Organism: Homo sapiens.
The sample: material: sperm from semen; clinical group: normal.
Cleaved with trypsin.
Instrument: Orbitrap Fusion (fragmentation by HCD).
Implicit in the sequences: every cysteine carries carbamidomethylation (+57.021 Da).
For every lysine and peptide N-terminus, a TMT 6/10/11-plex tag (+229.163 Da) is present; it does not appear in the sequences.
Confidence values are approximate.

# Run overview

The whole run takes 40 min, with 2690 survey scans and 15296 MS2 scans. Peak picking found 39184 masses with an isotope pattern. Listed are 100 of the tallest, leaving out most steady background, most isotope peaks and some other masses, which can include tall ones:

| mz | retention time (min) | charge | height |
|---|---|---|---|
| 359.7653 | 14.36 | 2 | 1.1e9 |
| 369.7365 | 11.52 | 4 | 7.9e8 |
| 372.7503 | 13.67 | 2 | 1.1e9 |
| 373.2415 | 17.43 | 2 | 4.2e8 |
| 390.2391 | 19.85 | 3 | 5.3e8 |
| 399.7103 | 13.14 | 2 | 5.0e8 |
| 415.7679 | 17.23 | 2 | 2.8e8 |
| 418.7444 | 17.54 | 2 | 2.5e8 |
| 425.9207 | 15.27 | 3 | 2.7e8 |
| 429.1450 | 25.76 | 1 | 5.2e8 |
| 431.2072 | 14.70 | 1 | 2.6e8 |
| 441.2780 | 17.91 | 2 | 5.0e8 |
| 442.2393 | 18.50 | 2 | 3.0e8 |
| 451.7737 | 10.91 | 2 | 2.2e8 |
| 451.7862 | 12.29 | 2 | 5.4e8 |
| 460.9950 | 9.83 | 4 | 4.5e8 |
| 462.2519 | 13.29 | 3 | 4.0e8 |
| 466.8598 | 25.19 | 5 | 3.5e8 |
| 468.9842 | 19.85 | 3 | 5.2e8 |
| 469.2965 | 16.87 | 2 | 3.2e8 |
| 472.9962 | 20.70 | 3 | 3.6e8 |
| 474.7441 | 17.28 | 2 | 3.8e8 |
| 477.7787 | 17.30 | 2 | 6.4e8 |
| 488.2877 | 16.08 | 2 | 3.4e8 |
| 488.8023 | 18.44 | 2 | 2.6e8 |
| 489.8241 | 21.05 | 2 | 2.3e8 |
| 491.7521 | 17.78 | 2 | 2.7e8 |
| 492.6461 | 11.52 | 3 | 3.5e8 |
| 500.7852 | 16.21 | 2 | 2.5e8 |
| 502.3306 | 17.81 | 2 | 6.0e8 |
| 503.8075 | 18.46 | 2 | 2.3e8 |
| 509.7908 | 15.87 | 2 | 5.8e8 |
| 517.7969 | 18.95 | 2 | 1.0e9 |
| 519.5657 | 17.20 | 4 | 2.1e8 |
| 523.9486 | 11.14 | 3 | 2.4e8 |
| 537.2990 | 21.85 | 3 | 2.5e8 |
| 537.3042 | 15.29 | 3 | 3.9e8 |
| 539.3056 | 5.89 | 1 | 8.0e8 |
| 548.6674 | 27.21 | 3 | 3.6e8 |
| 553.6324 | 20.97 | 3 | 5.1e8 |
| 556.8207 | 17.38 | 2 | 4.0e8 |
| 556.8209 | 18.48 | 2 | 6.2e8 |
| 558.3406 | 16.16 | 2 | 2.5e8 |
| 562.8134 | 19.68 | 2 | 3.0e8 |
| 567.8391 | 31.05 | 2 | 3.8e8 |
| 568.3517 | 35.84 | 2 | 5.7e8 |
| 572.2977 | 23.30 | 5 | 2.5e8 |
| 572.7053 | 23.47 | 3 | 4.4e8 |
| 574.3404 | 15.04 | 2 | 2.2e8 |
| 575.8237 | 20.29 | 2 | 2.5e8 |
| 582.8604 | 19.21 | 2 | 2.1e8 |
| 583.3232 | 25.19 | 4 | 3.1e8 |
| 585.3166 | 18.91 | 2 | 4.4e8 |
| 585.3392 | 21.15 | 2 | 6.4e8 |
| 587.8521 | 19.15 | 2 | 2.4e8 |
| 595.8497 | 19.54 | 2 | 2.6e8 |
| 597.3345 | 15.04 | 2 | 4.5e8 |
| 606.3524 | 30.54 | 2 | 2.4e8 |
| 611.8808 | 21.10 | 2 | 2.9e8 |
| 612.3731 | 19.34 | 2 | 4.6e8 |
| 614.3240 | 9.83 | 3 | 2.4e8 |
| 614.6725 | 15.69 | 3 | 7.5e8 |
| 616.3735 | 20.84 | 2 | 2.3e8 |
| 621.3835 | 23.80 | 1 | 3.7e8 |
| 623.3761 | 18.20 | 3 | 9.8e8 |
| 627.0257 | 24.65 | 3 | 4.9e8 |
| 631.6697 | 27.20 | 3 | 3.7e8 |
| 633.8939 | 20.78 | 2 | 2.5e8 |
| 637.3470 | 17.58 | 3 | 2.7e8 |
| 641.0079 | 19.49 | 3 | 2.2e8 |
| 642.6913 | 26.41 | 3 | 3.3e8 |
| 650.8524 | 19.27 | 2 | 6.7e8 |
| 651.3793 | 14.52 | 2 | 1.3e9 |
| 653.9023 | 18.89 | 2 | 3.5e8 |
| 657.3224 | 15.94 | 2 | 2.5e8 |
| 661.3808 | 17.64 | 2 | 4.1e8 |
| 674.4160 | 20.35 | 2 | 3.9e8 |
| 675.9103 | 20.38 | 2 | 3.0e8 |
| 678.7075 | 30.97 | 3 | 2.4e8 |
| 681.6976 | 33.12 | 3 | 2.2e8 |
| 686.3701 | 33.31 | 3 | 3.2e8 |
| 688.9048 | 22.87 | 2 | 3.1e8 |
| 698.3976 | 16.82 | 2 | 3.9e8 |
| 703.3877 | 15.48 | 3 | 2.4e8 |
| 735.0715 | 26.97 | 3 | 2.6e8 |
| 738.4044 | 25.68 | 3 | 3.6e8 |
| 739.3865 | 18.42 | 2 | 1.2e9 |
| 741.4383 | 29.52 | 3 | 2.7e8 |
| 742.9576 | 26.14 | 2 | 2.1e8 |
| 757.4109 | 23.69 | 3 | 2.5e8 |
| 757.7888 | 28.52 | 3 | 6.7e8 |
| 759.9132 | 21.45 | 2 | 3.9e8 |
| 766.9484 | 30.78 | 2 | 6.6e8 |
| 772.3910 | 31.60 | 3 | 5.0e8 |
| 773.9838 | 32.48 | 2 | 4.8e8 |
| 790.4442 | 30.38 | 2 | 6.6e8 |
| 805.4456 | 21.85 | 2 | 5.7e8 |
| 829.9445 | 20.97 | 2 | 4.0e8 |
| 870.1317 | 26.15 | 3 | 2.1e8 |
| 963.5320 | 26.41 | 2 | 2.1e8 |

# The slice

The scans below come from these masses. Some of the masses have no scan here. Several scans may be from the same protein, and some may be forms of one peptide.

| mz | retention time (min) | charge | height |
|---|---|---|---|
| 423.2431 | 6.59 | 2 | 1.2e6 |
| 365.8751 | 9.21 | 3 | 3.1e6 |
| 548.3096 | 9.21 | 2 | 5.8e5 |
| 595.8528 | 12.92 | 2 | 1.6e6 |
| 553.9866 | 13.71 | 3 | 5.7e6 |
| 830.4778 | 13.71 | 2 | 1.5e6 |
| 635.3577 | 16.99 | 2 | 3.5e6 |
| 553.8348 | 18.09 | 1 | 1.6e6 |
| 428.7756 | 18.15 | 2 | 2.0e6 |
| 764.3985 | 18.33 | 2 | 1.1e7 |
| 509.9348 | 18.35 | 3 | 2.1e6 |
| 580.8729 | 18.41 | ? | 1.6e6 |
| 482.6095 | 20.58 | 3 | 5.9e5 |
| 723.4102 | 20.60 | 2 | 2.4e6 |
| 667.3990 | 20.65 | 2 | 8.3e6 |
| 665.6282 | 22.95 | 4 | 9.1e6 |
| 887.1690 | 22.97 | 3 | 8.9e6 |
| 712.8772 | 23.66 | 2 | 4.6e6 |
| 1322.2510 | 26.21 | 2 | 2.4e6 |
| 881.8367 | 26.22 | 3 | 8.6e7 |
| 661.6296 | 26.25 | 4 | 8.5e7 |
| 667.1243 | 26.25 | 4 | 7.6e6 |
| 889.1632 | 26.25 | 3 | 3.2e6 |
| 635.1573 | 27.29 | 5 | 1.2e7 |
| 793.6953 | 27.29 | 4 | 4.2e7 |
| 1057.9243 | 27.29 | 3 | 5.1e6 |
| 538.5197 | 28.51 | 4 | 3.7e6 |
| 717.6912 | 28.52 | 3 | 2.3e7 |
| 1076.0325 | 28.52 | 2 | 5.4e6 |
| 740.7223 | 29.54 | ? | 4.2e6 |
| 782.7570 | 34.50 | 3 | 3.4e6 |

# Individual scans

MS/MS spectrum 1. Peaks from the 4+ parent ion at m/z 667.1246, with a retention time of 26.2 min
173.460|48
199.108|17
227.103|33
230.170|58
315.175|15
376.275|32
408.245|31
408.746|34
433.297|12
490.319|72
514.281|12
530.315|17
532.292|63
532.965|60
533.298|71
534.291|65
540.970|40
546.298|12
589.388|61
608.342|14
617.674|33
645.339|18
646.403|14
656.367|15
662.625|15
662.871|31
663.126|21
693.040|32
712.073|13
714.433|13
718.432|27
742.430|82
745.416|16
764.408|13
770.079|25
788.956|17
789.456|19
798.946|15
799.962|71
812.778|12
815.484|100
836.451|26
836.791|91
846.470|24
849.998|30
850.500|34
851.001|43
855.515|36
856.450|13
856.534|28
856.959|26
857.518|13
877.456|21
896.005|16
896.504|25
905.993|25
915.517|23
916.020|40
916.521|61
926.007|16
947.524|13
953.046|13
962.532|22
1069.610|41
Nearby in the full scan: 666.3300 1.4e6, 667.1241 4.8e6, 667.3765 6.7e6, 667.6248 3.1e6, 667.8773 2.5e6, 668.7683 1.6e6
Fragment annotation: no assignments
Proposed sequence: none found

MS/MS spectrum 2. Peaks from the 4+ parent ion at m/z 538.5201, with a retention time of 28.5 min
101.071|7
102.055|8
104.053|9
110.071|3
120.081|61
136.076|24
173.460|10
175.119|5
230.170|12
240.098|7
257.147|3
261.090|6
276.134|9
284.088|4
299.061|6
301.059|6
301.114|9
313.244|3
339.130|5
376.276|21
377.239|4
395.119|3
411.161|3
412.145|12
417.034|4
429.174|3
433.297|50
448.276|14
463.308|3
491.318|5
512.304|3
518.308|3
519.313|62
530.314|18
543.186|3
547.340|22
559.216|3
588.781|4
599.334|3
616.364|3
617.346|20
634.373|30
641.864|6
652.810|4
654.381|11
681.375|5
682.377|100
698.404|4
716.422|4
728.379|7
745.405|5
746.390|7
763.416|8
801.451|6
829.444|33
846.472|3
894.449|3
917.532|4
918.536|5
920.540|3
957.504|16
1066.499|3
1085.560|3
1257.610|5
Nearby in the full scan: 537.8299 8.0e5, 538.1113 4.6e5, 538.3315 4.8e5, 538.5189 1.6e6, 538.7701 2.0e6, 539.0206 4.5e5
Fragment annotation: y1 at 376.276 | y2 at 433.297 | y3 at 547.340 | y4 at 634.373 | y5 at 763.416 | y6 at 894.449 | y8 at 1066.499 | b1 at 377.239 | b2 at 448.276 | b3 at 519.313 | b4 at 682.377 | b5 at 829.444 | b6 at 957.504 | b7 at 1085.560 | b9 at 1257.610 | y3-NH3 at 530.314 | y4-H2O at 616.364 | y4-NH3 at 617.346 | y5-H2O at 745.405 | y5-NH3 at 746.390 | y9-H2O++ at 588.781 | y10-H2O++ at 652.810 | a3 at 491.318 | a4 at 654.381 | a5 at 801.451 | internal-ME at 261.090 | internal-FQ at 276.134 | internal-QGD at 301.114 | internal-QQGD at 429.174 | imm. Q at 101.071 | imm. E at 102.055 | imm. M at 104.053 | imm. F at 120.081 | imm. Y at 136.076 | tag ion at 230.170
Proposed sequence: FAAYFQQGDMESNGK (confidence 0.99)

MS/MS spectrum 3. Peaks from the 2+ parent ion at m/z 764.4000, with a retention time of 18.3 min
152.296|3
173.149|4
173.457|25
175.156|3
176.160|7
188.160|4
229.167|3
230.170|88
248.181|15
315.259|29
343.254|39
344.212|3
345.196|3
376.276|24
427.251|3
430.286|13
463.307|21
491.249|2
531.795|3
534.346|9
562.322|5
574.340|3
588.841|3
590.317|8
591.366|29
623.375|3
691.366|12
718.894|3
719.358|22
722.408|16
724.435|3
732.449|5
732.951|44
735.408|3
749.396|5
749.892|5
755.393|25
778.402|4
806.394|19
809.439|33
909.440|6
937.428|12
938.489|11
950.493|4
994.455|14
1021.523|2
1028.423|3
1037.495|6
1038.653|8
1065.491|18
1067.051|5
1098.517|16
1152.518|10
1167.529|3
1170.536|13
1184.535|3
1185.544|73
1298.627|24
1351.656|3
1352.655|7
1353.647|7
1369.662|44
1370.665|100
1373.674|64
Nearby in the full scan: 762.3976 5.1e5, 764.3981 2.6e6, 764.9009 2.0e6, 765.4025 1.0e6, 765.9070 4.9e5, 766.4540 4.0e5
Fragment annotation: y1 at 376.276 | y2 at 463.307 | y3 at 534.346 | y4 at 591.366 | y5 at 722.408 | y6 at 809.439 | y7 at 938.489 | y8 at 1098.517 | y9 at 1185.544 | b1 at 343.254 | b2 at 430.286 | b3 at 590.317 | b4 at 719.358 | b5 at 806.394 | b6 at 937.428 | b7 at 994.455 | b8 at 1065.491 | b9 at 1152.518 | y4-NH3 at 574.340 | y9-H2O at 1167.529 | a1 at 315.259 | a3 at 562.322 | a4 at 691.366 | a5 at 778.402 | a6 at 909.440 | a8 at 1037.495 | p-H2O++ at 755.393 | tag ion at 230.170
Proposed sequence: ISCESMGASK (confidence 0.99)

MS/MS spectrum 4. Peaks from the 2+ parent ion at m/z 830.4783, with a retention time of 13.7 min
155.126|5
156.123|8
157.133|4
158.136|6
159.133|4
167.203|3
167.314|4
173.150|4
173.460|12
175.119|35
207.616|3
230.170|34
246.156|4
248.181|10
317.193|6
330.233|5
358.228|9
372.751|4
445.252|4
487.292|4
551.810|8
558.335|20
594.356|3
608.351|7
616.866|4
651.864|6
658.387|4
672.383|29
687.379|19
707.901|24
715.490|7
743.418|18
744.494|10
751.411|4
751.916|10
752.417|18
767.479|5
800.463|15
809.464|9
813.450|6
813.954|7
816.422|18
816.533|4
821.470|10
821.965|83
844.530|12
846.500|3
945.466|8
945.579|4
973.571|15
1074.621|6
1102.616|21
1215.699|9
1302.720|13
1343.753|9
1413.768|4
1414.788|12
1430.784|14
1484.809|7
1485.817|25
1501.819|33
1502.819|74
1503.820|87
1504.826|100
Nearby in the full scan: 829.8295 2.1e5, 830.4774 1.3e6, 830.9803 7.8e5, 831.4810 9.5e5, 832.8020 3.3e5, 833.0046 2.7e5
Fragment annotation: y1 at 175.119 | y2 at 246.156 | y3 at 317.193 | y4 at 445.252 | y5 at 558.335 | y6 at 687.379 | y7 at 816.422 | y8 at 945.466 | y9 at 1302.720 | y9++ at 651.864 | b1 at 358.228 | b2 at 715.490 | b3 at 844.530 | b4 at 973.571 | b5 at 1102.616 | b5++ at 551.810 | b6 at 1215.699 | b6++ at 608.351 | b7 at 1343.753 | b7++ at 672.383 | b8 at 1414.788 | b8++ at 707.901 | b9 at 1485.817 | b9++ at 743.418 | a1 at 330.233 | a3 at 816.533 | a4 at 945.579 | a5 at 1074.621 | p-H2O++ at 821.470 | p-NH3++ at 821.965 | tag ion at 230.170
Proposed sequence: QKEEELQAAR (confidence 0.99)

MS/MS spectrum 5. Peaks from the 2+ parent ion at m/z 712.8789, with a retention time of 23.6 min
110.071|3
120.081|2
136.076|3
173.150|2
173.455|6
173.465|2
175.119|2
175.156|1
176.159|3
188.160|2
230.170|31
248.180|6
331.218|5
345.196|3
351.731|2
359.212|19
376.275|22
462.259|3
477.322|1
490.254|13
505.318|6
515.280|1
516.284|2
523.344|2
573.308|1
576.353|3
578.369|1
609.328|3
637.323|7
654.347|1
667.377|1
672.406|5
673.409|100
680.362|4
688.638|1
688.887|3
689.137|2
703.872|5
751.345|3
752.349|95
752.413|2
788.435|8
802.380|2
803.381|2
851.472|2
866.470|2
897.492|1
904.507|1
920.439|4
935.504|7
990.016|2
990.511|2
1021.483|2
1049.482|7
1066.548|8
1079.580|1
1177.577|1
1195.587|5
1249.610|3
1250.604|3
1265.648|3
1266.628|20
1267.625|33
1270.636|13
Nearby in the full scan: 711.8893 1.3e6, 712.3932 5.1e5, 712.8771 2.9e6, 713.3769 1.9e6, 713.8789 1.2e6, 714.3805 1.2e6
Fragment annotation: y1 at 376.275 | y2 at 505.318 | y3 at 576.353 | y4 at 673.409 | y5 at 788.435 | y6 at 935.504 | y7 at 1066.548 | b1 at 359.212 | b2 at 490.254 | b3 at 637.323 | b4 at 752.349 | b6 at 920.439 | b7 at 1049.482 | a1 at 331.218 | a2 at 462.259 | a3 at 609.328 | a7 at 1021.483 | p-H2O++ at 703.872 | imm. F at 120.081 | tag ion at 230.170
Proposed sequence: EMFDPAEK (confidence 0.99)

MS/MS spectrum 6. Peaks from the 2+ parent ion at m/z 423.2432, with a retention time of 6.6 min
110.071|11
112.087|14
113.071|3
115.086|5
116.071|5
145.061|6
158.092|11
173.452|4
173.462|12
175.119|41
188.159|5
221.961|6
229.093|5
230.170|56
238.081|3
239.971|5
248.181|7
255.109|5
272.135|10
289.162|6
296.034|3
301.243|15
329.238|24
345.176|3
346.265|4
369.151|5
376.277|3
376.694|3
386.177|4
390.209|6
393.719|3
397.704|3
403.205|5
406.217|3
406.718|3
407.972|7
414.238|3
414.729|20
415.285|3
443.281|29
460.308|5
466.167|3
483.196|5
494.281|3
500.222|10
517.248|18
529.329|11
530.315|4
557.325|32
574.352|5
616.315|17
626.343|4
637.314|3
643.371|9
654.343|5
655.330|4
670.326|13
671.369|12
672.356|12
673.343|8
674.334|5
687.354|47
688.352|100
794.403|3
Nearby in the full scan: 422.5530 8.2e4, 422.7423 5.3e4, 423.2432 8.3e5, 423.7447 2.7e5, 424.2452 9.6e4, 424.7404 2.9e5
Fragment annotation: y1 at 175.119 | y3 at 289.162 | y5 at 403.205 | y6 at 517.248 | b1 at 329.238 | b2 at 443.281 | b4 at 557.325 | b6 at 671.369 | y1-NH3 at 158.092 | y3-NH3 at 272.135 | y5-NH3 at 386.177 | y6-NH3 at 500.222 | b6-NH3 at 654.343 | a1 at 301.243 | a2 at 415.285 | a4 at 529.329 | a6 at 643.371 | p-H2O++ at 414.238 | p-NH3++ at 414.729 | internal-NGG at 229.093 | imm. R-NH3 at 112.087 | tag ion at 230.170
Proposed sequence: VNGGGGR (confidence 0.80)

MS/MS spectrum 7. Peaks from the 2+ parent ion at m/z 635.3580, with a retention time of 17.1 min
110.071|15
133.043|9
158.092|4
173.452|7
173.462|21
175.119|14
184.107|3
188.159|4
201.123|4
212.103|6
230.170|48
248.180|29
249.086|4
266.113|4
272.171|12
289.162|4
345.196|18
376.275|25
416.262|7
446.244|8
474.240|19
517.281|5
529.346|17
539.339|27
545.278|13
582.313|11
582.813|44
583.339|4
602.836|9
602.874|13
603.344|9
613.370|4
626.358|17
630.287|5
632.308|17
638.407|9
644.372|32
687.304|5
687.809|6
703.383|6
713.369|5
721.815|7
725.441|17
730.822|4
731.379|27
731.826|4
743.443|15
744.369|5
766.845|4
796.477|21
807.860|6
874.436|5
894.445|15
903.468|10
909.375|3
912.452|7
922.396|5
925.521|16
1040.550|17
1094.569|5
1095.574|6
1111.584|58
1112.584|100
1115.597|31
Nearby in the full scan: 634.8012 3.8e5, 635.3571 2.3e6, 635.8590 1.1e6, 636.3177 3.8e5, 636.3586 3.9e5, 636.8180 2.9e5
Fragment annotation: y1 at 376.275 | y2 at 539.339 | y3 at 638.407 | y4 at 725.441 | y5 at 796.477 | y6 at 925.521 | b1 at 345.196 | b2 at 474.240 | b3 at 545.278 | b4 at 632.308 | b5 at 731.379 | b6 at 894.445 | b5-H2O at 713.369 | a2 at 446.244 | a3 at 517.281 | a5 at 703.383 | p-H2O++ at 626.358 | tag ion at 230.170
Proposed sequence: DEASVYK (confidence 0.99)

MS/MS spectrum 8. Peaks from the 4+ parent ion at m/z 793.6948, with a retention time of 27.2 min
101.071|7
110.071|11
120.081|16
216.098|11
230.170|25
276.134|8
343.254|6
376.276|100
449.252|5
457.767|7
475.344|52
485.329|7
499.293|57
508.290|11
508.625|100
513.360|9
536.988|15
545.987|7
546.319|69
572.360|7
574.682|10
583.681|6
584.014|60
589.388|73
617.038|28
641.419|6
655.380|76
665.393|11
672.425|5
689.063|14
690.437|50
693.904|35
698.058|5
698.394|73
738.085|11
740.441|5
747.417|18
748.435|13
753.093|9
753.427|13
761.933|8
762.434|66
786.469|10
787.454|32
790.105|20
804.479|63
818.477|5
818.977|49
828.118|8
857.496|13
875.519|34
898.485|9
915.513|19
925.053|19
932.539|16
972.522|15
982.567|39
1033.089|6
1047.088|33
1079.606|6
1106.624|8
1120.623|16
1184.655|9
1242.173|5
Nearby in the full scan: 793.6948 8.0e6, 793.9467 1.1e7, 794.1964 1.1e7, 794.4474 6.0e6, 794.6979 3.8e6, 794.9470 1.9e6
Fragment annotation: y1 at 376.276 | y2 at 475.344 | y3 at 589.388 | y4 at 690.437 | y5 at 804.479 | y6 at 932.539 | y7 at 1079.606 | b1 at 343.254 | b3 at 513.360 | b4 at 641.419 | b6 at 857.496 | b7 at 972.522 | b8++ at 665.393 | b9++ at 693.904 | b10++ at 762.434 | b10+++ at 508.625 | b11++ at 818.977 | b11+++ at 546.319 | b12++ at 875.519 | b12+++ at 584.014 | b13++ at 925.053 | b13+++ at 617.038 | b14++ at 982.567 | b14+++ at 655.380 | b15++ at 1047.088 | b15+++ at 698.394 | b16++ at 1120.623 | b16+++ at 747.417 | b17++ at 1184.655 | b17+++ at 790.105 | b18+++ at 828.118 | y3-NH3 at 572.360 | y4-H2O at 672.425 | y5-H2O at 786.469 | y5-NH3 at 787.454 | y6-NH3 at 915.513 | y6-H2O++ at 457.767 | b10-H2O++ at 753.427 | internal-NT at 216.098 | internal-FQ at 276.134 | imm. Q at 101.071 | imm. H at 110.071 | imm. F at 120.081 | tag ion at 230.170
Proposed sequence: LGIQTDDKGHIIVDEFQNTNVK (confidence 0.99)

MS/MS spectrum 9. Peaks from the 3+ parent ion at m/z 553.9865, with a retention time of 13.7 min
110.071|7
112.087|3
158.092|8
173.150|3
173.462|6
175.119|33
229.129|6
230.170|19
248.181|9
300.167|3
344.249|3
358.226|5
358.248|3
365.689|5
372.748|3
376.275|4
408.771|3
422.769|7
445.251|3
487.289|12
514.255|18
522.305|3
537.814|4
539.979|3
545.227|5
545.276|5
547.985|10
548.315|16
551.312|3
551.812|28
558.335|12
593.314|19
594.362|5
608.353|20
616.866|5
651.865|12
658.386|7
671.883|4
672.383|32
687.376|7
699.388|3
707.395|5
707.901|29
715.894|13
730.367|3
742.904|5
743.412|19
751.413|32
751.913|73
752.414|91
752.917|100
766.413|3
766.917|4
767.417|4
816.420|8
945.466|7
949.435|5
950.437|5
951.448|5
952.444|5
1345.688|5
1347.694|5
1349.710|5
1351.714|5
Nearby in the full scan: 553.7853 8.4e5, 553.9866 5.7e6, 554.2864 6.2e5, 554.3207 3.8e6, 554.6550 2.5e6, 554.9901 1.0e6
Same neutral mass as scan 4, at another charge and at about the same time. The peaks in common include scan 4's b9++, y1, y4, y5, y6, y7, y8 and y9++.
Fragment annotation: y1 at 175.119 | y4 at 445.251 | y5 at 558.335 | y6 at 687.376 | y7 at 816.420 | y8 at 945.466 | y9++ at 651.865 | b1 at 358.226 | b2++ at 358.248 | b3++ at 422.769 | b4++ at 487.289 | b5++ at 551.812 | b6++ at 608.353 | b7++ at 672.383 | b8++ at 707.901 | b9++ at 743.412 | y1-NH3 at 158.092 | y2-NH3 at 229.129 | y3-NH3 at 300.167 | b8-NH3++ at 699.388 | p-H2O+++ at 547.985 | p-NH3+++ at 548.315 | imm. R-NH3 at 112.087 | tag ion at 230.170
Proposed sequence: QKEEELQAAR (confidence 0.99)

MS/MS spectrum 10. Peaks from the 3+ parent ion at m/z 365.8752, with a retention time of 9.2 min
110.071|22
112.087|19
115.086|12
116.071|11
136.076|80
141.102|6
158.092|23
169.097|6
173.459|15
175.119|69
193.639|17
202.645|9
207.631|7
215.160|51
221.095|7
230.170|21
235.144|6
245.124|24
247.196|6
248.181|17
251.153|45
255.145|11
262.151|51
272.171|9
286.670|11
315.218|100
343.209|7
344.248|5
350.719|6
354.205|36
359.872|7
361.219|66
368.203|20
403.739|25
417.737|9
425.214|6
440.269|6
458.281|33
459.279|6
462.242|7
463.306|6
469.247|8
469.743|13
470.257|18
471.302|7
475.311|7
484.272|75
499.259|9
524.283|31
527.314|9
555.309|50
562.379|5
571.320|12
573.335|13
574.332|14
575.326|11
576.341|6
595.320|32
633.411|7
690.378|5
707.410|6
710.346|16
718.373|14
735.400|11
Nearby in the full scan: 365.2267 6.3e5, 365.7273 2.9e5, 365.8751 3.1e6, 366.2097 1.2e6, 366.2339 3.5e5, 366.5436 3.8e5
Fragment annotation: y1 at 175.119 | y2 at 262.151 | y3 at 361.219 | y4 at 524.283 | y5 at 595.320 | y6 at 710.346 | b1++ at 193.639 | b2++ at 251.153 | b3++ at 286.670 | b4 at 735.400 | b4++ at 368.203 | b5++ at 417.737 | y1-NH3 at 158.092 | y2-NH3 at 245.124 | y3-H2O at 343.209 | b2-NH3 at 484.272 | b3-NH3 at 555.309 | b4-NH3 at 718.373 | p-H2O+++ at 359.872 | imm. R-NH3 at 112.087 | imm. Y at 136.076 | tag ion at 230.170
Proposed sequence: RDAYVSR (confidence 0.99)

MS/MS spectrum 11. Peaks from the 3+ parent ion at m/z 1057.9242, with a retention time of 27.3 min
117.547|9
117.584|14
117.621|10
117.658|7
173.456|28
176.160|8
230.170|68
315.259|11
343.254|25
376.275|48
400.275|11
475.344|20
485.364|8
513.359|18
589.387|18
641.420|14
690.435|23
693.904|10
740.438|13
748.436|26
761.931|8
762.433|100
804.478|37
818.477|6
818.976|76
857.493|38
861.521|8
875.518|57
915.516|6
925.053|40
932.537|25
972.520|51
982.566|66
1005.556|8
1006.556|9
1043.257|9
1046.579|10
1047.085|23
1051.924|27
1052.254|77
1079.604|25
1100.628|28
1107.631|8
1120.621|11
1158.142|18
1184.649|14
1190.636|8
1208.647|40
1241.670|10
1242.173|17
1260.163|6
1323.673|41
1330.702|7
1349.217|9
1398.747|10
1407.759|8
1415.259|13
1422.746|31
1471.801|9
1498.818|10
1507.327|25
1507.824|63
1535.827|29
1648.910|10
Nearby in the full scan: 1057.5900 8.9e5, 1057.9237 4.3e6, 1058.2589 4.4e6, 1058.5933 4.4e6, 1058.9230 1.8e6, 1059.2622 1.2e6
Same neutral mass as scan 8, at another charge and at about the same time. Recurring here: scan 8's b17++, y1, y2, y3, y4, y5, y6 and y7.
Fragment annotation: y1 at 376.275 | y2 at 475.344 | y3 at 589.387 | y4 at 690.435 | y5 at 804.478 | y6 at 932.537 | y7 at 1079.604 | y8 at 1208.647 | y9 at 1323.673 | y10 at 1422.746 | y11 at 1535.827 | y12 at 1648.910 | y15++ at 1100.628 | y16++ at 1158.142 | y21++ at 1415.259 | b1 at 343.254 | b2 at 400.275 | b3 at 513.359 | b4 at 641.420 | b6 at 857.493 | b7 at 972.520 | b9++ at 693.904 | b10++ at 762.433 | b11++ at 818.976 | b12++ at 875.518 | b13++ at 925.053 | b14++ at 982.566 | b15++ at 1047.085 | b16++ at 1120.621 | b17++ at 1184.649 | b18++ at 1241.670 | b20++ at 1349.217 | b21++ at 1398.747 | y6-NH3 at 915.516 | y8-H2O at 1190.636 | a1 at 315.259 | a3 at 485.364 | p-H2O+++ at 1051.924 | p-NH3+++ at 1052.254 | tag ion at 230.170 | b18++ isotope at 1242.173
Proposed sequence: LGIQTDDKGHIIVDEFQNTNVK (confidence 0.99)

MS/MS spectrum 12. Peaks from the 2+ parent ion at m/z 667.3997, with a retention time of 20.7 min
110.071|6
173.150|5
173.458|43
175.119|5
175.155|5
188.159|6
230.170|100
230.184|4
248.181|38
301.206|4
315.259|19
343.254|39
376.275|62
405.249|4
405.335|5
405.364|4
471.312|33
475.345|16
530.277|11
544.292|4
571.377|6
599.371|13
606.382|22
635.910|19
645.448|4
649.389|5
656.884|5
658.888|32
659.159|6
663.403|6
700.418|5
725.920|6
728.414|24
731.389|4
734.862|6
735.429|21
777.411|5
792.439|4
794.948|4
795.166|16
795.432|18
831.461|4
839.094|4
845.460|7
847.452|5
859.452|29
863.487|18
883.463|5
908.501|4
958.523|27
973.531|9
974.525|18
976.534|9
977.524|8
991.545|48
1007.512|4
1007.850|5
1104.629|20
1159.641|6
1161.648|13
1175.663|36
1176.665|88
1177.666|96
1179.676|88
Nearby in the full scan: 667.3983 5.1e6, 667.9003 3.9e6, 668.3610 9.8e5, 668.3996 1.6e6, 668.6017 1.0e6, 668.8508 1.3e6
Fragment annotation: y1 at 376.275 | y2 at 475.345 | y3 at 606.382 | y4 at 735.429 | y5 at 863.487 | y6 at 991.545 | b1 at 343.254 | b2 at 471.312 | b3 at 599.371 | b4 at 728.414 | b5 at 859.452 | b6 at 958.523 | y6-H2O at 973.531 | y6-NH3 at 974.525 | a1 at 315.259 | a3 at 571.377 | a4 at 700.418 | a5 at 831.461 | p-NH3++ at 658.888 | tag ion at 230.170
Proposed sequence: LQQEMVK (confidence 0.99)

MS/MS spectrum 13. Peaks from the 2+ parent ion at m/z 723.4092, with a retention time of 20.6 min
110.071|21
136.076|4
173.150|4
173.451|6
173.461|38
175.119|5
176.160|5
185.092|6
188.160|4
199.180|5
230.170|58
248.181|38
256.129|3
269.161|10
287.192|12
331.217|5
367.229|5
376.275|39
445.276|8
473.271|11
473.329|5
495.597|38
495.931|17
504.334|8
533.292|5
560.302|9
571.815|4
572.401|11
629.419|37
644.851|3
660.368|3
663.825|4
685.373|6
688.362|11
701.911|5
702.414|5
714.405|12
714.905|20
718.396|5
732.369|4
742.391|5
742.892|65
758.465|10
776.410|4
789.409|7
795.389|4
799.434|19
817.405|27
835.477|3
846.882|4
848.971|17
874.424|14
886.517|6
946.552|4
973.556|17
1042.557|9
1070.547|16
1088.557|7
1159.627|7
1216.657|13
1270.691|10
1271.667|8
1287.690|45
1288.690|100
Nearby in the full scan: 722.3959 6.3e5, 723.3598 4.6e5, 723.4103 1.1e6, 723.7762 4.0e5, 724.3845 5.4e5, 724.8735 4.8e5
Fragment annotation: y1 at 376.275 | y3 at 572.401 | y4 at 629.419 | y5 at 758.465 | y6 at 886.517 | y7 at 973.556 | y8 at 1159.627 | b1 at 287.192 | b2 at 473.271 | b3 at 560.302 | b4 at 688.362 | b5 at 817.405 | b6 at 874.424 | b8 at 1070.547 | a2 at 445.276 | a4 at 660.368 | a5 at 789.409 | a8 at 1042.557 | p-H2O++ at 714.405 | p-NH3++ at 714.905 | tag ion at 230.170
Proposed sequence: GWSQEGPVK (confidence 0.99)

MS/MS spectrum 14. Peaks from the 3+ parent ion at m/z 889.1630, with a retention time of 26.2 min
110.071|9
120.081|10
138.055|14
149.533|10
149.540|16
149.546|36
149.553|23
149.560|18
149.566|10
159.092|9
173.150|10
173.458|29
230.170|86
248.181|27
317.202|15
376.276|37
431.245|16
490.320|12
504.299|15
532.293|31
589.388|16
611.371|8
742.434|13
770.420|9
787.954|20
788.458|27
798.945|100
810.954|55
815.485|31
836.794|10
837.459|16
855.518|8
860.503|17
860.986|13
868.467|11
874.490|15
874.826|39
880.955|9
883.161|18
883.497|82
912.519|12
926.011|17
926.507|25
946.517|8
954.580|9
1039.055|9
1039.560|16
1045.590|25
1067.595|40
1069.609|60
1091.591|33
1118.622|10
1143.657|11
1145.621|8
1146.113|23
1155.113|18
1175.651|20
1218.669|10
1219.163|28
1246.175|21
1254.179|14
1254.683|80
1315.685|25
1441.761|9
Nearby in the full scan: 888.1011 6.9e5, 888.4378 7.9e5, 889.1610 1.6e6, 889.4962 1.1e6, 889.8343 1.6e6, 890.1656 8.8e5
Fragment annotation: y1 at 376.276 | y2 at 490.320 | y3 at 589.388 | y5 at 815.485 | y6 at 946.517 | y7 at 1045.590 | y10++ at 798.945 | y15++ at 1067.595 | b1 at 317.202 | b2 at 431.245 | b3 at 532.293 | b5 at 742.434 | b6 at 855.518 | b7 at 954.580 | b8 at 1069.609 | b11++ at 810.954 | b13++ at 926.011 | b15++ at 1039.055 | b17++ at 1145.621 | a3 at 504.299 | p-H2O+++ at 883.161 | p-NH3+++ at 883.497 | tag ion at 230.170 | b13++ isotope at 926.507 | b15++ isotope at 1039.560
Proposed sequence: SNTPILVDGKDVMPEVNK plus a sodium ion in place of a proton (+21.982 Da), site not determined (confidence 0.90)

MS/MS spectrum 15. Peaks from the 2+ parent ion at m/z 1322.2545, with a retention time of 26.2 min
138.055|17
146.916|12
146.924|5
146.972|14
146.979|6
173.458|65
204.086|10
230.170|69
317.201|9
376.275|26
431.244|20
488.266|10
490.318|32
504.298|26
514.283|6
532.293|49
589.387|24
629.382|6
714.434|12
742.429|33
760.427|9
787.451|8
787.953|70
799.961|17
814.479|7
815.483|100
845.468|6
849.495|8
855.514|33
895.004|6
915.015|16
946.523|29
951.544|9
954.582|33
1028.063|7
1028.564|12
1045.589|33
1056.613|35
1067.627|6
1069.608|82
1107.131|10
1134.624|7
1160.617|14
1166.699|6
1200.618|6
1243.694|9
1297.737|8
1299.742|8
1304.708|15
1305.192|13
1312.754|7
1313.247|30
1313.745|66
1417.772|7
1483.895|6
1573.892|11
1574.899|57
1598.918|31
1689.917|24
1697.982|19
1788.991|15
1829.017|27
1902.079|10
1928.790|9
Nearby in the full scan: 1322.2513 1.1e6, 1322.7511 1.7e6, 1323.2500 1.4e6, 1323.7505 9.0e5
Against scan 14, the neutral mass is about 21.97 Da lighter. Shared peaks include scan 14's b7, b8, y1, y2, y3, y5, y6 and y7. Moved by the same mass, divided by the ion's charge: scan 14's b11++ to 799.961, b13++ to 915.015, b15++ to 1028.063, b17++ to 1134.624, y10++ to 787.953.
Fragment annotation: y1 at 376.275 | y2 at 490.318 | y3 at 589.387 | y5 at 815.483 | y6 at 946.523 | y7 at 1045.589 | y8 at 1160.617 | y10 at 1574.899 | y10++ at 787.953 | y11 at 1689.917 | y11++ at 845.468 | y12 at 1788.991 | y12++ at 895.004 | y13 at 1902.079 | y13++ at 951.544 | y15++ at 1056.613 | y16++ at 1107.131 | b1 at 317.201 | b2 at 431.244 | b3 at 532.293 | b5 at 742.429 | b6 at 855.514 | b7 at 954.582 | b8 at 1069.608 | b10 at 1483.895 | b11 at 1598.918 | b11++ at 799.961 | b12 at 1697.982 | b12++ at 849.495 | b13 at 1829.017 | b13++ at 915.015 | b15++ at 1028.063 | b17++ at 1134.624 | y7-NH3 at 1028.564 | b3-H2O at 514.283 | a3 at 504.298 | a5 at 714.434 | p-H2O++ at 1313.247 | p-NH3++ at 1313.745 | internal-VDGK at 629.382 | tag ion at 230.170
Proposed sequence: SNTPILVDGKDVMPEVNK (confidence 0.99)

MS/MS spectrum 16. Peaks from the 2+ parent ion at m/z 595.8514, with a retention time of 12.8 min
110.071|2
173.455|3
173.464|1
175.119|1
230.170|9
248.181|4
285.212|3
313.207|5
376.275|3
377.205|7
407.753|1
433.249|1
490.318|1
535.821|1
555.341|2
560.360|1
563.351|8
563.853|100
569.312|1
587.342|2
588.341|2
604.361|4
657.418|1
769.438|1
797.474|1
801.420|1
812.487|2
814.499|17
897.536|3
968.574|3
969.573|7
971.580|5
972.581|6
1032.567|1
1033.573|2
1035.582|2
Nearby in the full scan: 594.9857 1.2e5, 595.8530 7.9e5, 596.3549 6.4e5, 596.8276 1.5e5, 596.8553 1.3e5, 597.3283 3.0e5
Fragment annotation: no assignments
Proposed sequence: no peptide assigned

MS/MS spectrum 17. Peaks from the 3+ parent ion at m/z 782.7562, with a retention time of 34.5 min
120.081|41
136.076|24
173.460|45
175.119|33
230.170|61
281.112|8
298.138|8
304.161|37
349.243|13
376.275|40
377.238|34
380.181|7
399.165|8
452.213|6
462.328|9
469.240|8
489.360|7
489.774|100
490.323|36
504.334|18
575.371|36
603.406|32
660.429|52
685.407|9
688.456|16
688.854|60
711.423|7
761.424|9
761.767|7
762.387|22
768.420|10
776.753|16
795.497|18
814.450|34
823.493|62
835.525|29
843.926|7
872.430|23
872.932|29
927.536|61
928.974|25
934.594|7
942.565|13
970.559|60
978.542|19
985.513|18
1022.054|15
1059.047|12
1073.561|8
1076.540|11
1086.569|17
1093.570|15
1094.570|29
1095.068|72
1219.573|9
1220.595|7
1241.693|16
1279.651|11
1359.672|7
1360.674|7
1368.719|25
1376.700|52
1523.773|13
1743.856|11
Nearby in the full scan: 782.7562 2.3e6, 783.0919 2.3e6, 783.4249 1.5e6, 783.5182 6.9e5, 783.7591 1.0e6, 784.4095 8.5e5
Fragment annotation: y1 at 175.119 | y2 at 304.161 | y6 at 978.542 | y6++ at 489.774 | y7 at 1093.570 | y8 at 1279.651 | y9 at 1376.700 | y9++ at 688.854 | y10 at 1523.773 | y10++ at 762.387 | y11++ at 843.926 | y12 at 1743.856 | y12++ at 872.430 | y13++ at 928.974 | y14++ at 985.513 | b1 at 377.238 | b2 at 490.323 | b3 at 603.406 | b4 at 660.429 | b5 at 823.493 | b6 at 970.559 | b9 at 1368.719 | b13++ at 1022.054 | b14++ at 1086.569 | y7-NH3 at 1076.540 | y9-NH3 at 1359.672 | a1 at 349.243 | a2 at 462.328 | a5 at 795.497 | a6 at 942.565 | p-H2O+++ at 776.753 | internal-PWD at 399.165 | imm. F at 120.081 | imm. Y at 136.076 | tag ion at 230.170 | y12++ isotope at 872.932 | y9-NH3 isotope at 1360.674
Proposed sequence: FLLGYFPWDSTKEER (confidence 0.99)

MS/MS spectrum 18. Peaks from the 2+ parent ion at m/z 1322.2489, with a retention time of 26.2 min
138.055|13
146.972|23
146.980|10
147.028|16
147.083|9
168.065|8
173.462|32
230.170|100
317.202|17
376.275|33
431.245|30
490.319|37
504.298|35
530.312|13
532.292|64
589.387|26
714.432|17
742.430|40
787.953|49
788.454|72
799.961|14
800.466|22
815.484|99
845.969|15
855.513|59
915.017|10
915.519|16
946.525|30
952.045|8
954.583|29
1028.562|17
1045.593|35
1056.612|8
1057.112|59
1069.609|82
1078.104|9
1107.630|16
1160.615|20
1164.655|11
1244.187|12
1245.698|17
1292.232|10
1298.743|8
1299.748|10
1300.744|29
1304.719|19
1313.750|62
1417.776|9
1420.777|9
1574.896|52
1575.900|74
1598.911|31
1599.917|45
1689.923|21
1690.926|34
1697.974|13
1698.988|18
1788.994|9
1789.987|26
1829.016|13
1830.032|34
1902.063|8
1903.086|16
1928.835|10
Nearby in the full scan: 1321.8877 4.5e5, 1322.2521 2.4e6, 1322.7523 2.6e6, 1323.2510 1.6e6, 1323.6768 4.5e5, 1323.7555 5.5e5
Same precursor as scan 15 and at about the same time. The peaks in common include that scan's y7, y8, y10, y10++, y11, y12, y13 and y15++.
Fragment annotation: y1 at 376.275 | y2 at 490.319 | y3 at 589.387 | y5 at 815.484 | y6 at 946.525 | y7 at 1045.593 | y8 at 1160.615 | y10 at 1574.896 | y10++ at 787.953 | y11 at 1689.923 | y12 at 1788.994 | y13 at 1902.063 | y15++ at 1056.612 | b1 at 317.202 | b2 at 431.245 | b3 at 532.292 | b5 at 742.430 | b6 at 855.513 | b7 at 954.583 | b8 at 1069.609 | b11 at 1598.911 | b11++ at 799.961 | b12 at 1697.974 | b13 at 1829.016 | b13++ at 915.017 | y7-NH3 at 1028.562 | a3 at 504.298 | a5 at 714.432 | p-NH3++ at 1313.750 | internal-DGK at 530.312 | tag ion at 230.170 | y10++ isotope at 788.454 | b11++ isotope at 800.466 | b13++ isotope at 915.519 | y10 isotope at 1575.900 | b11 isotope at 1599.917 | y11 isotope at 1690.926 | b12 isotope at 1698.988
Proposed sequence: SNTPILVDGKDVMPEVNK (confidence 0.99)

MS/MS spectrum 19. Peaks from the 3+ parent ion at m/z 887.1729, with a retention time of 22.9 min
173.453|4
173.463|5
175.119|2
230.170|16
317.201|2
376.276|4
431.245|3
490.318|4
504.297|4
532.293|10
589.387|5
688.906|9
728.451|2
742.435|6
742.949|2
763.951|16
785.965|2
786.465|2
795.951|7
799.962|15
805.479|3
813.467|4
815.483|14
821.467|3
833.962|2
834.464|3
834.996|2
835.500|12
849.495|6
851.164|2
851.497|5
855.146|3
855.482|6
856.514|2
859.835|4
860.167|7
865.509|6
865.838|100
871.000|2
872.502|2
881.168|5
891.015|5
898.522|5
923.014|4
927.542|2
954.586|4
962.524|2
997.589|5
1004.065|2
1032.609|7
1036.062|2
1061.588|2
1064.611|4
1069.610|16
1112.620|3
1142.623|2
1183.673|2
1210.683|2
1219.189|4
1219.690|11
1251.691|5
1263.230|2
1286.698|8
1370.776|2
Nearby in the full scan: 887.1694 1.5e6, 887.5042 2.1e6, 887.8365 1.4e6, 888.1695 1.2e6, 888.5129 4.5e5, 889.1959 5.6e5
Against scan 15, the neutral mass is about 16.00 Da heavier. Shared peaks include that scan's b7, b8, b11++, b12++, y1, y2, y3 and y5. Shifted by that mass, divided by the ion's charge: scan 15's b13++ to 923.014, b15++ to 1036.062, b17++ to 1142.623, y6 to 962.524, y7 to 1061.588.
Fragment annotation: y1 at 376.276 | y2 at 490.318 | y3 at 589.387 | y5 at 815.483 | y6 at 962.524 | y7 at 1061.588 | y10++ at 795.951 | y15++ at 1064.611 | b1 at 317.201 | b2 at 431.245 | b3 at 532.293 | b5 at 742.435 | b7 at 954.586 | b8 at 1069.610 | b11++ at 799.962 | b12++ at 849.495 | b13++ at 923.014 | b15++ at 1036.062 | b17++ at 1142.623 | y6-CH4SO at 898.522 | y7-CH4SO at 997.589 | y8-CH4SO at 1112.620 | y10-CH4SO++ at 763.951 | y15-CH4SO++ at 1032.609 | a3 at 504.297 | p-CH4SO+++ at 865.838 | p-H2O+++ at 881.168 | tag ion at 230.170
Proposed sequence: SNTPILVDGKDVM(ox)PEVNK (confidence 0.99)

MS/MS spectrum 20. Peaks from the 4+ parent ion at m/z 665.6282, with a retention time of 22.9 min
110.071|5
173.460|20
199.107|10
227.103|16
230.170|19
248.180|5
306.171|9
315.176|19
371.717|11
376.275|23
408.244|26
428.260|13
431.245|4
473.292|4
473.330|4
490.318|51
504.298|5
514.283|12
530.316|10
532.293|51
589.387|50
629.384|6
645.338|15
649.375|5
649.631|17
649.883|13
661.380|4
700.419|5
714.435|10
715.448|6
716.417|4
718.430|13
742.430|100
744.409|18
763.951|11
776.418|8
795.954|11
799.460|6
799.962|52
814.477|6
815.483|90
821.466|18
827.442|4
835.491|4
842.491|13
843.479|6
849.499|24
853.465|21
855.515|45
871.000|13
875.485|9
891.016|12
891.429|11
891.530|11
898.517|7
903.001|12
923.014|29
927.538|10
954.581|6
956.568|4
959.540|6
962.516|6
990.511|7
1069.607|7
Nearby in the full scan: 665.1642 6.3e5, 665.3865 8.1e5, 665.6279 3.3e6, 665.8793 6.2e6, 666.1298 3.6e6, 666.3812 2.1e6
Same neutral mass as scan 19, at another charge and at about the same time. The peaks in common include scan 19's b12++, b13++, y1, y2, y3, y5, y6 and y10++.
Fragment annotation: y1 at 376.275 | y2 at 490.318 | y3 at 589.387 | y4 at 718.430 | y5 at 815.483 | y5++ at 408.244 | y6 at 962.516 | y10++ at 795.954 | y11++ at 853.465 | y12++ at 903.001 | y13++ at 959.540 | b2 at 431.245 | b3 at 532.293 | b5 at 742.430 | b6 at 855.515 | b7 at 954.581 | b8 at 1069.607 | b11++ at 799.962 | b12++ at 849.499 | b13++ at 923.014 | y2-NH3 at 473.292 | y4-H2O at 700.419 | y6-CH4SO at 898.517 | y10-CH4SO++ at 763.951 | y11-CH4SO++ at 821.466 | y12-CH4SO++ at 871.000 | y13-CH4SO++ at 927.538 | b3-H2O at 514.283 | a3 at 504.298 | a5 at 714.435 | p-CH4SO++++ at 649.631 | internal-TP at 199.107 | internal-PE at 227.103 | internal-DGK at 530.316 | internal-VDGK at 629.384 | internal-DGKD at 645.338 | tag ion at 230.170 | p-CH4SO++++ isotope at 649.883
Proposed sequence: SNTPILVDGKDVM(ox)PEVNK (confidence 0.99)

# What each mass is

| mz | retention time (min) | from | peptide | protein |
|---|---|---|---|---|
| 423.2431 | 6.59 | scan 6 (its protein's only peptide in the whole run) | VNGGGGR (uncertain) | SPHK2, if the peptide is right (rests on one peptide) |
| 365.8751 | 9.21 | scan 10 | RDAYVSR | GSR |
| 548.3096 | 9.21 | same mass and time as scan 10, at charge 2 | RDAYVSR | GSR |
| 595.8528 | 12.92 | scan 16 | unlabelled | - |
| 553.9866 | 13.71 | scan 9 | QKEEELQAAR | CCDC40 |
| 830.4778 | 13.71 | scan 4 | QKEEELQAAR | CCDC40 |
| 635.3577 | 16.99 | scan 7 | DEASVYK | OGA |
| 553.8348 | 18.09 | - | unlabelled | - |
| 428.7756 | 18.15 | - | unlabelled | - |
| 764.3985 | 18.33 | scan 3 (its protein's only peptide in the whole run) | ISCESMGASK | TWSG1 (rests on one peptide) |
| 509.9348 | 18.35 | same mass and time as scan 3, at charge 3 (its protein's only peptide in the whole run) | ISCESMGASK | TWSG1 (rests on one peptide) |
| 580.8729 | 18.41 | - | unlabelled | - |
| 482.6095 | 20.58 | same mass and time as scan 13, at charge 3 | GWSQEGPVK | TNKS1BP1 |
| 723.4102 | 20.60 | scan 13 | GWSQEGPVK | TNKS1BP1 |
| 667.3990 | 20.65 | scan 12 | LQQEMVK | CCDC40 |
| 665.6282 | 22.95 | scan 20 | SNTPILVDGKDVM(ox)PEVNK | GPI |
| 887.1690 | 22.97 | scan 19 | SNTPILVDGKDVM(ox)PEVNK | GPI |
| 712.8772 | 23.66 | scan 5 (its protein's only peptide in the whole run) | EMFDPAEK | CASP6 (rests on one peptide) |
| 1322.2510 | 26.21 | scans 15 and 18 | SNTPILVDGKDVMPEVNK | GPI |
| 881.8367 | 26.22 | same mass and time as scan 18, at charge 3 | SNTPILVDGKDVMPEVNK | GPI |
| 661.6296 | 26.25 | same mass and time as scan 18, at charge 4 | SNTPILVDGKDVMPEVNK | GPI |
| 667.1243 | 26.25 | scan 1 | unlabelled | - |
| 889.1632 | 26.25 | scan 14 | SNTPILVDGKDVMPEVNK and a sodium ion in place of a proton (+21.982 Da), position not fixed by the fragments | GPI |
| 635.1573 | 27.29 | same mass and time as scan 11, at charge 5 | LGIQTDDKGHIIVDEFQNTNVK | GSR |
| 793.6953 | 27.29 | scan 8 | LGIQTDDKGHIIVDEFQNTNVK | GSR |
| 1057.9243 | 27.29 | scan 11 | LGIQTDDKGHIIVDEFQNTNVK | GSR |
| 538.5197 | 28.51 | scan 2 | FAAYFQQGDMESNGK | GPI |
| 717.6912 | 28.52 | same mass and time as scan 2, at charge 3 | FAAYFQQGDMESNGK | GPI |
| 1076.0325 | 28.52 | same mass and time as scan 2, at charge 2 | FAAYFQQGDMESNGK | GPI |
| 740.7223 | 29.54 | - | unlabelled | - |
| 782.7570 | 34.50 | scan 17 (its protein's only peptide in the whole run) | FLLGYFPWDSTKEER | TBC1D15 (rests on one peptide) |

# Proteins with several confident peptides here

- Scans 2, 14, 15, 18, 19 and 20: 2 peptides of Glucose-6-phosphate isomerase (GPI, P06744). These scans cover residues 107-124 and 348-362 of its 558 residues.
- Scans 4, 9 and 12: 2 peptides of Coiled-coil domain-containing protein 40 (CCDC40, Q4G0X9). These scans cover residues 361-370 and 780-786 of its 1142 residues.
- Scans 8, 10 and 11: 2 peptides of Glutathione reductase, mitochondrial (GSR, P00390). These scans cover residues 147-153 and 347-368 of its 522 residues.